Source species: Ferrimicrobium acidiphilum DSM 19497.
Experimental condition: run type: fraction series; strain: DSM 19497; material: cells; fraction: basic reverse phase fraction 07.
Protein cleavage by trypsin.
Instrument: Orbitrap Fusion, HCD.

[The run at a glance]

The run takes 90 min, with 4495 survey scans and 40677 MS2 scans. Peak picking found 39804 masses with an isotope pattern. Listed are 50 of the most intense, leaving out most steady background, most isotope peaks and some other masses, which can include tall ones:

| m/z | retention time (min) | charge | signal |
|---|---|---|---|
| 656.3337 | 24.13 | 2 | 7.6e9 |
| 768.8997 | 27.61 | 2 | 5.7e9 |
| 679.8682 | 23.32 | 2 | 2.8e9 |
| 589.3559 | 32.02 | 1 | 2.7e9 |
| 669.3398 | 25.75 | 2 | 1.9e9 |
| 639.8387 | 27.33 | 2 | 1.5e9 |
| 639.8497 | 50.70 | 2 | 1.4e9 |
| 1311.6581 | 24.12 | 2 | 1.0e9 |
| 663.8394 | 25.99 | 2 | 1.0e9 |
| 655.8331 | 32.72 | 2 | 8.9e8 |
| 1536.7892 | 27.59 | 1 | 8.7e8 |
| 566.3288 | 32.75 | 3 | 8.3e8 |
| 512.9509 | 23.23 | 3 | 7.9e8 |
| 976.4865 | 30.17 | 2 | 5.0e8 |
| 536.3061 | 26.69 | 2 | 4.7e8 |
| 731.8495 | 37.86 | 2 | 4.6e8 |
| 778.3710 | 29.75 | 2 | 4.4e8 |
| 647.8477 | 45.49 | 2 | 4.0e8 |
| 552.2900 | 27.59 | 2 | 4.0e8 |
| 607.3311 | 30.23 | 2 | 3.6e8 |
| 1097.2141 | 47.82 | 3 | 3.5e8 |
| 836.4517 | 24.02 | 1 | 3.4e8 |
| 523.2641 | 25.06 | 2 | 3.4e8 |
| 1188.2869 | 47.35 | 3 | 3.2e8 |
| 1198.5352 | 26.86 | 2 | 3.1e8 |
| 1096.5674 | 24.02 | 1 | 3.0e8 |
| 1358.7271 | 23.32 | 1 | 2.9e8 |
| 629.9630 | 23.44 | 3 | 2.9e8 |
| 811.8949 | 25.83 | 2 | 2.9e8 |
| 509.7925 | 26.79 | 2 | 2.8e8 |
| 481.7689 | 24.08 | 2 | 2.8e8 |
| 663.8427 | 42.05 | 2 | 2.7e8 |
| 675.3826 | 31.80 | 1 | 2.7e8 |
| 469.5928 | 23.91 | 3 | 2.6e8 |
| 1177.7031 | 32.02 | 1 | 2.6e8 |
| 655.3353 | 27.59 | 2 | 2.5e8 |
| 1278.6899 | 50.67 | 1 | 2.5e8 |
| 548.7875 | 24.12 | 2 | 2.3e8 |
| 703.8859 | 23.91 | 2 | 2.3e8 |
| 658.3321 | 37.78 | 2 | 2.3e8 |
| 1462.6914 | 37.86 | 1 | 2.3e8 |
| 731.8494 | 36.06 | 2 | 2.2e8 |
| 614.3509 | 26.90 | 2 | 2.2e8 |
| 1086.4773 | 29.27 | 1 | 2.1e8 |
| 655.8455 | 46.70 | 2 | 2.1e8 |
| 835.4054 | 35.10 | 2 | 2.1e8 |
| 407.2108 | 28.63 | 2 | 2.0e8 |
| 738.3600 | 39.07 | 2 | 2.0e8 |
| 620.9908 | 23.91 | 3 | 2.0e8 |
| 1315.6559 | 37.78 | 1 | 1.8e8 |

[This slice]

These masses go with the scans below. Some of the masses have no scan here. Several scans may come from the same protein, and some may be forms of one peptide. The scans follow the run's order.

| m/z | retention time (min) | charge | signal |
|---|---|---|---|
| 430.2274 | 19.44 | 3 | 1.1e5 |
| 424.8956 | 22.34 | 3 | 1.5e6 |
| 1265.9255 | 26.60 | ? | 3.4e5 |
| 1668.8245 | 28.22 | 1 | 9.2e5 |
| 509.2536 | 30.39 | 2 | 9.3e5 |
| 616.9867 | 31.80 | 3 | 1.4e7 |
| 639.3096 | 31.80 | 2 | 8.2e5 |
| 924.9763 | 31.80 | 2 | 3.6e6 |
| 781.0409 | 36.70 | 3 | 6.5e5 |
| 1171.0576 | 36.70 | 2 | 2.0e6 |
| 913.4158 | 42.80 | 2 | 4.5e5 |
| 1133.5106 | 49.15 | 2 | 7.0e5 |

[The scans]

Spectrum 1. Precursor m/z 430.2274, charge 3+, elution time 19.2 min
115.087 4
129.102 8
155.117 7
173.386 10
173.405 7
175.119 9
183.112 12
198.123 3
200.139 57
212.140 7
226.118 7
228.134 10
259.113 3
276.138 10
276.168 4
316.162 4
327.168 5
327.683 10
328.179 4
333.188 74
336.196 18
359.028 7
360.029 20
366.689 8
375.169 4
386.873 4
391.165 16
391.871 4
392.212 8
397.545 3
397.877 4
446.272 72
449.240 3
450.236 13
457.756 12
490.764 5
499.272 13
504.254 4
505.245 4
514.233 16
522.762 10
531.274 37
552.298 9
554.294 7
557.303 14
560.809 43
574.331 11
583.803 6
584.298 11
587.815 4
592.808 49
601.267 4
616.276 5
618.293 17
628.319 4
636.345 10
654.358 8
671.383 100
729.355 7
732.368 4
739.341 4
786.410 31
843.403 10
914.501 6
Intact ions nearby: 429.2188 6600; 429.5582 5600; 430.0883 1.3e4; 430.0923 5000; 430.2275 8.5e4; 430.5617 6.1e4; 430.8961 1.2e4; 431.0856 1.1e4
Peak labels: 175.119 y_1 | 198.123 internal PQ-CO | 200.139 a_2 | 226.118 internal PQ | 228.134 b_2 | 276.138 internal M(ox)K | 276.168 y_2 | 316.162 y_3-NH3 | 327.683 y_6-NH3 2+ | 333.188 y_3 | 336.196 y_6 2+ | 375.169 b_3 | 391.165 internal M(ox)KD | 392.212 y_10 3+ | 446.272 y_4 | 449.240 y_8-NH3 2+ | 457.756 y_8 2+ | 499.272 y_9-CH4SO 2+ | 522.762 y_9-NH3 2+ | 531.274 y_9 2+ | 554.294 b_5-CH4SO | 557.303 y_5-NH3 | 574.331 y_5 | 587.815 y_10 2+ | 601.267 b_5-NH3 | 618.293 b_5 | 654.358 y_6-NH3 | 671.383 y_6 | 786.410 y_7 | 843.403 b_7 | 914.501 y_8
Best hit: NLM(ox)KDPQIGTR
How sure: 0.99

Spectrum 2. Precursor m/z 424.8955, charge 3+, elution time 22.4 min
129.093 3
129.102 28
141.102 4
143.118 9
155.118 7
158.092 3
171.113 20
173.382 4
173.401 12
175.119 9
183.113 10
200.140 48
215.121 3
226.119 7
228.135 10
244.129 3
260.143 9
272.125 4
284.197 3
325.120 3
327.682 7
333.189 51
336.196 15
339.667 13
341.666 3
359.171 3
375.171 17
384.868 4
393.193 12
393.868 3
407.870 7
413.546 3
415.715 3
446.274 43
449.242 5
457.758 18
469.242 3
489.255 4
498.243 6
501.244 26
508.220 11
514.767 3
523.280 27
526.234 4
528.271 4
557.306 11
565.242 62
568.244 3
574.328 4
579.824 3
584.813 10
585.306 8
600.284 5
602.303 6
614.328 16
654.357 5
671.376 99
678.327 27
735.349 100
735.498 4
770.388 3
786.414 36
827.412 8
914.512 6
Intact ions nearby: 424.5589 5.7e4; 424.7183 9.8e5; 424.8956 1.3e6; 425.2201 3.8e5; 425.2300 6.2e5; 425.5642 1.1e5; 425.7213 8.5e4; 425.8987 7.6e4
Relative to scan 1, this peptide measures about 16.00 Da lighter. Shared peaks include scan 1's y_3, y_4, y_5, y_6, y_6 2+, y_7, y_8 and y_8 2+. Moved by the same mass, divided by the ion's charge: scan 1's b_3 to 359.171, b_5 to 602.303, b_7 to 827.412, y_9 2+ to 523.280, y_10 2+ to 579.824.
Peak labels: 158.092 y_1-NH3 | 175.119 y_1 | 200.140 a_2 | 226.119 internal PQ | 228.135 b_2 | 244.129 internal KD | 260.143 internal MK | 327.682 y_6-NH3 2+ | 333.189 y_3 | 336.196 y_6 2+ | 341.666 b_6-NH3 2+ | 359.171 b_3 | 375.171 internal MKD | 446.274 y_4 | 449.242 y_8-NH3 2+ | 457.758 y_8 2+ | 469.242 internal KDPQ | 514.767 y_9-NH3 2+ | 523.280 y_9 2+ | 557.306 y_5-NH3 | 574.328 y_5 | 579.824 y_10 2+ | 602.303 b_5 | 654.357 y_6-NH3 | 671.376 y_6 | 786.414 y_7 | 827.412 b_7 | 914.512 y_8
Best hit: NLMKDPQIGTR
How sure: 0.99
Another precursor seems to contribute: IGLGDAM(ox)R, charge 2, m/z 424.72; its peaks: 171.113 b_2 | 284.197 b_3 | 393.193 y_3 | 508.220 y_4 | 565.242 y_5 | 678.327 y_6 | 735.349 y_7

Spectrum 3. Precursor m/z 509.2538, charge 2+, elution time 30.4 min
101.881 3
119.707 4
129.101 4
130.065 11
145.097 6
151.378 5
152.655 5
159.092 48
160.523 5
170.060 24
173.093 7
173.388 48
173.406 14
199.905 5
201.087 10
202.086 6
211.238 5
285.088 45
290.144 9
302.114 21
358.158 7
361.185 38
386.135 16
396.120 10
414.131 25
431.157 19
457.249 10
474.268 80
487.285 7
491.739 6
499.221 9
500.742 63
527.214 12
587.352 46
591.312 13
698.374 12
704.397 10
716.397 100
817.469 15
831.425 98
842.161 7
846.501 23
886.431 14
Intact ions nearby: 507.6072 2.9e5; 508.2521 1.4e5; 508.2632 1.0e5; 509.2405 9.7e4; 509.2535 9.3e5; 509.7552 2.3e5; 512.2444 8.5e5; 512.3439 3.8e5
Peak labels: 159.092 Imm-W | 290.144 y_2 | 302.114 b_2 | 361.185 y_3 | 431.157 b_3 | 474.268 y_4 | 500.742 p-NH3 2+ | 587.352 y_5 | 716.397 y_6 | 831.425 y_7
Best hit: WDELLARD
How sure: 0.99

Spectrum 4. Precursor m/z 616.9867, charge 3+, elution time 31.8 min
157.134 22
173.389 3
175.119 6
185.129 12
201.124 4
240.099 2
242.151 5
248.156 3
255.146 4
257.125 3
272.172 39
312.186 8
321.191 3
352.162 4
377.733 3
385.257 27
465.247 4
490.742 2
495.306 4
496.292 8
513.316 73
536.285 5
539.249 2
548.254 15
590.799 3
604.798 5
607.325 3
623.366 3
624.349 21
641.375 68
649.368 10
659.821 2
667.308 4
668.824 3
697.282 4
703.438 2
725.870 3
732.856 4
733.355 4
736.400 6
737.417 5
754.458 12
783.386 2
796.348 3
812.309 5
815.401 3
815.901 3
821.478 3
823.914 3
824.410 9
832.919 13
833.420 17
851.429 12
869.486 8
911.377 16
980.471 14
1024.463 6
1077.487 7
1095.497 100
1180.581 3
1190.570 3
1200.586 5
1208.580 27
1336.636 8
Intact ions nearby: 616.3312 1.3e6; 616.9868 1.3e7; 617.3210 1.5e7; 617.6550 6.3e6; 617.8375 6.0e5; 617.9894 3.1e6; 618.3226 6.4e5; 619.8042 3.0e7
Peak labels: 157.134 a_2 | 175.119 y_1 | 185.129 b_2 | 201.124 internal LS | 242.151 internal LQ | 255.146 y_2-NH3 | 257.125 internal QQ | 272.172 y_2 | 321.191 y_5 2+ | 352.162 internal VDH | 377.733 y_6 2+ | 385.257 y_3 | 465.247 internal LVDH | 490.742 b_9 2+ | 495.306 y_4-H2O | 496.292 y_4-NH3 | 513.316 y_4 | 536.285 b_5 | 539.249 b_10-H2O 2+ | 548.254 b_10 2+ | 604.798 b_11 2+ | 624.349 y_5-NH3 | 641.375 y_5 | 649.368 b_6 | 659.821 b_12-H2O 2+ | 668.824 b_12 2+ | 725.870 y_12 2+ | 732.856 b_13 2+ | 733.355 b_13 2+ M+1 | 736.400 b_7 | 754.458 y_6 | 783.386 y_13 2+ | 823.914 y_14-H2O 2+ | 824.410 y_14-NH3 2+ | 832.919 y_14 2+ | 833.420 b_8-H2O | 851.429 b_8 | 869.486 y_7 | 980.471 b_9 | 1077.487 b_10-H2O | 1095.497 b_10 | 1180.581 a_11 | 1190.570 b_11-H2O | 1200.586 y_10 | 1208.580 b_11 | 1336.636 b_12
Best hit: ALVDHLSDEDLQQLPR
How sure: 0.99

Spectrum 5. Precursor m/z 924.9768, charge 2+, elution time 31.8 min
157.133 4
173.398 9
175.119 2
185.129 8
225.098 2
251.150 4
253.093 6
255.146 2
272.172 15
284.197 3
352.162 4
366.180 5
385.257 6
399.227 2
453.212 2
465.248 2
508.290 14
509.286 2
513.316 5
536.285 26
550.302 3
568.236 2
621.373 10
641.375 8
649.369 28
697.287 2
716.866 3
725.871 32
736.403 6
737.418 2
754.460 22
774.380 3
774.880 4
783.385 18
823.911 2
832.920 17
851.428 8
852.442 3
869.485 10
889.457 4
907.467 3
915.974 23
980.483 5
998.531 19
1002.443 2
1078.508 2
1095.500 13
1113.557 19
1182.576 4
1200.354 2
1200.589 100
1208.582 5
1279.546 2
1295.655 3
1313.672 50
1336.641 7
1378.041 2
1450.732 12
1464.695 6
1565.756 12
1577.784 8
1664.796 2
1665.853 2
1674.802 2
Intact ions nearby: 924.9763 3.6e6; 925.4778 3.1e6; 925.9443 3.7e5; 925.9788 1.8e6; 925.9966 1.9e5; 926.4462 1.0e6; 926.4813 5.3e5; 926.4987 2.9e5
The same neutral mass as scan 4, at another charge and at about the same time. Recurring here: that scan's y_4, y_5, y_6, y_7, y_10, y_12 2+, y_13 2+ and y_14 2+.
Peak labels: 157.133 a_2 | 175.119 y_1 | 185.129 b_2 | 225.098 internal DH-CO | 251.150 internal HL | 253.093 internal DH | 255.146 y_2-NH3 | 272.172 y_2 | 284.197 b_3 | 352.162 internal VDH | 366.180 internal DHL | 385.257 y_3 | 399.227 b_4 | 453.212 internal DHLS | 465.248 internal LVDH | 508.290 a_5 | 513.316 y_4 | 536.285 b_5 | 621.373 a_6 | 641.375 y_5 | 649.369 b_6 | 716.866 y_12-H2O 2+ | 725.871 y_12 2+ | 736.403 b_7 | 754.460 y_6 | 774.380 y_13-H2O 2+ | 774.880 y_13-H2O 2+ M+1 | 783.385 y_13 2+ | 823.911 y_14-H2O 2+ | 832.920 y_14 2+ | 851.428 b_8 | 869.485 y_7 | 889.457 y_15 2+ | 915.974 p-H2O 2+ | 998.531 y_8 | 1095.500 b_10 | 1113.557 y_9 | 1182.576 y_10-H2O | 1200.589 y_10 | 1208.582 b_11 | 1295.655 y_11-H2O | 1313.672 y_11 | 1336.641 b_12 | 1450.732 y_12 | 1464.695 b_13 | 1565.756 y_13 | 1577.784 b_14
Best hit: ALVDHLSDEDLQQLPR
How sure: 0.99

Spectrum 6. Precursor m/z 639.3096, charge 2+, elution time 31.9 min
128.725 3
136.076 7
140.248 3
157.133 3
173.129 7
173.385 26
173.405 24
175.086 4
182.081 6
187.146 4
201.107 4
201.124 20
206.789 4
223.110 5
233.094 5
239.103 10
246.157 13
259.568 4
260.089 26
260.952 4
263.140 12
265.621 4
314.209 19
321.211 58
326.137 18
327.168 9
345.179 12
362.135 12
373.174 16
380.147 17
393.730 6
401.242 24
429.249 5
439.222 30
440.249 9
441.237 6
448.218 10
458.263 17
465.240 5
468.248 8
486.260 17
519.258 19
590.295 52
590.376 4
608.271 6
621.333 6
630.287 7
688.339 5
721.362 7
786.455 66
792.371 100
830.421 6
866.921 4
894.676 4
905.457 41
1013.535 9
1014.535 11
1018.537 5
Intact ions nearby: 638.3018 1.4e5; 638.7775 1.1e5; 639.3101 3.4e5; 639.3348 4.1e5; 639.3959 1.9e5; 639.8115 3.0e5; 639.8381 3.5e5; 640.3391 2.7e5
Peak labels: 246.157 y_2 | 260.089 b_3 | 345.179 a_4 | 373.174 b_4 | 448.218 y_4 | 458.263 a_5 | 468.248 b_5-H2O | 486.260 b_5 | 519.258 y_5 | 590.295 y_6 | 688.339 b_6 | 792.371 y_7 | 830.421 b_8 | 905.457 y_8 | 1018.537 y_9
Best hit: SGDLLW(ox)AASDAR
How sure: 0.90

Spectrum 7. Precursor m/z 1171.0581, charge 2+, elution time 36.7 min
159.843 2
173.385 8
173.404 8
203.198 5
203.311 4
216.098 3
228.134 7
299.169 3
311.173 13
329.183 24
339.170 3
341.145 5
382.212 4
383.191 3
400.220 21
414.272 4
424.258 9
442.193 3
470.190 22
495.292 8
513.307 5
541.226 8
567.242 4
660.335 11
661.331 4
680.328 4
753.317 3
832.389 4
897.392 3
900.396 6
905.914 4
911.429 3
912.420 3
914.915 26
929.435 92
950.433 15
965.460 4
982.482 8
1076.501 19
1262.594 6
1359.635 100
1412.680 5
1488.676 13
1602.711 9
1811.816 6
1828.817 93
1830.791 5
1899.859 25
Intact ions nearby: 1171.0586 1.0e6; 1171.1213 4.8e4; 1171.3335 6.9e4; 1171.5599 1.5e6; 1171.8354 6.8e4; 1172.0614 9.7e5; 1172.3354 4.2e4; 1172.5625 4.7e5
Peak labels: 216.098 internal NT | 228.134 b_2 | 311.173 b_3-H2O | 329.183 b_3 | 341.145 internal PEN | 400.220 internal NTIA | 424.258 b_4-H2O | 470.190 internal PENE | 495.292 b_5-H2O | 513.307 b_5 | 567.242 internal PENEP | 660.335 y_5 | 680.328 y_11 2+ | 832.389 y_7 | 905.914 y_15-H2O 2+ | 911.429 y_8-H2O | 912.420 y_8-NH3 | 914.915 y_15 2+ | 929.435 y_8 | 950.433 y_16 2+ | 965.460 b_9-NH3 | 982.482 b_9 | 1076.501 y_9 | 1262.594 y_10 | 1359.635 y_11 | 1412.680 b_12 | 1488.676 y_12 | 1602.711 y_13 | 1811.816 y_15-NH3 | 1828.817 y_15 | 1899.859 y_16
Best hit: INTIAPENEPWFPGDEQVER
How sure: 0.99

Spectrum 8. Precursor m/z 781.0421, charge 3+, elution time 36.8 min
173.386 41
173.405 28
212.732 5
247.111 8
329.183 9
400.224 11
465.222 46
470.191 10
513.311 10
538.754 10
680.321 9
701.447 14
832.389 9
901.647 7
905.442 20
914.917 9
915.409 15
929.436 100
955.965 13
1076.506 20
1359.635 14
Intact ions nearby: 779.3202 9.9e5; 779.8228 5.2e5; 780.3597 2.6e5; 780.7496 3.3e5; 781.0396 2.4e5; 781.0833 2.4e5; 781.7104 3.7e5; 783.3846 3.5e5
The same neutral mass as scan 7, at another charge and at about the same time. The peaks in common include scan 7's b_3, b_5, y_7, y_8, y_9, y_11, y_11 2+ and y_15 2+.
Peak labels: 329.183 b_3 | 400.224 internal NTIA | 465.222 y_8 2+ | 470.191 internal PENE | 513.311 b_5 | 538.754 y_9 2+ | 680.321 y_11 2+ | 832.389 y_7 | 914.917 y_15 2+ | 929.436 y_8 | 1076.506 y_9 | 1359.635 y_11
Best hit: INTIAPENEPWFPGDEQVER
How sure: 0.90

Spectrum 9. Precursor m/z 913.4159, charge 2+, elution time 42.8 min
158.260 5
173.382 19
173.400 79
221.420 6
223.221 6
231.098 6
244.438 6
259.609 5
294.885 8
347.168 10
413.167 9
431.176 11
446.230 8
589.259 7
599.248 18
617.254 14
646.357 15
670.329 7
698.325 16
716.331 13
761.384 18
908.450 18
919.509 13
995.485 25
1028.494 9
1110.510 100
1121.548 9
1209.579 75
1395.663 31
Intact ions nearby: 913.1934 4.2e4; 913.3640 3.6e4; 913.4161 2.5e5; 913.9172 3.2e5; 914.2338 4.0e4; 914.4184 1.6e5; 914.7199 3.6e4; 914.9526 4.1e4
Peak labels: 231.098 b_2 | 347.168 y_3 | 413.167 b_4-H2O | 431.176 b_4 | 446.230 y_4 | 599.248 b_5-H2O | 617.254 b_5 | 646.357 y_6 | 698.325 y_12 2+ | 716.331 b_6 | 761.384 y_7 | 908.450 y_8 | 995.485 y_9 | 1110.510 y_10 | 1209.579 y_11 | 1395.663 y_12
Best hit: ETAEWVDSFDSLVDGR
How sure: 0.99

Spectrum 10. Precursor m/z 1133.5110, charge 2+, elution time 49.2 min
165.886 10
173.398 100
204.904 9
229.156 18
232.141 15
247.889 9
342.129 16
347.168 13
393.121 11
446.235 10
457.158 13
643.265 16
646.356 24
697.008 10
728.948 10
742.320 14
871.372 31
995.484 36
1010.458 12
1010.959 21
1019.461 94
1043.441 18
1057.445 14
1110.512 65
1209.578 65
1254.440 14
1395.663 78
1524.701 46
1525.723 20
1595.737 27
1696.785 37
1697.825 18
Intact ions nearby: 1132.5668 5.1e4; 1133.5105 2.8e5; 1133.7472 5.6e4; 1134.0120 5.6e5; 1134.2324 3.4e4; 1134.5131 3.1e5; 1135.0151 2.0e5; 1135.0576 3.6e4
Compared with scan 9, this peptide measures about 440.19 Da heavier. The peaks in common include scan 9's y_3, y_4, y_6, y_9, y_10, y_11 and y_12. Moved by the same mass: that scan's b_4 to 871.372 (b_8 here), b_5 to 1057.445 (b_9 here).
Peak labels: 232.141 y_2 | 342.129 internal PDE | 347.168 y_3 | 446.235 y_4 | 457.158 internal DPDE | 646.356 y_6 | 742.320 b_7 | 871.372 b_8 | 995.484 y_9 | 1010.458 y_18-H2O 2+ | 1010.959 y_18-NH3 2+ | 1019.461 y_18 2+ | 1057.445 b_9 | 1110.512 y_10 | 1209.578 y_11 | 1395.663 y_12 | 1524.701 y_13 | 1595.737 y_14 | 1696.785 y_15
Best hit: IDPDETAEWVDSFDSLVDGR
How sure: 0.99

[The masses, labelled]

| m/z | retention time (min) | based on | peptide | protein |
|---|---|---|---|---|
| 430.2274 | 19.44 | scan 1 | NLM(ox)KDPQIGTR | aceE |
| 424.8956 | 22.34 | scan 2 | NLMKDPQIGTR | aceE |
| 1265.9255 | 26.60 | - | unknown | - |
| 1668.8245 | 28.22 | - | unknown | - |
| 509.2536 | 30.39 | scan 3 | WDELLARD | aceE |
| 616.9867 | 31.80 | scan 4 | ALVDHLSDEDLQQLPR | aceE |
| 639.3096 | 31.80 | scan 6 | SGDLLW(ox)AASDAR | aceE |
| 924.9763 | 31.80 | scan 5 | ALVDHLSDEDLQQLPR | aceE |
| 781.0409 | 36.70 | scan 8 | INTIAPENEPWFPGDEQVER | aceE |
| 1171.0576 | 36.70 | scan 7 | INTIAPENEPWFPGDEQVER | aceE |
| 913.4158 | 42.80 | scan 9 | ETAEWVDSFDSLVDGR | aceE |
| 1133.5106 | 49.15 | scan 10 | IDPDETAEWVDSFDSLVDGR | aceE |

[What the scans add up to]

- Scans 1, 2, 3, 4, 5, 6, 7, 8, 9 and 10: 7 peptides of Pyruvate dehydrogenase E1 component (aceE, A0A0D8FY29). These scans cover residues 63-82, 114-133, 352-359, 400-415, 562-572 and 665-676 of its 963 residues.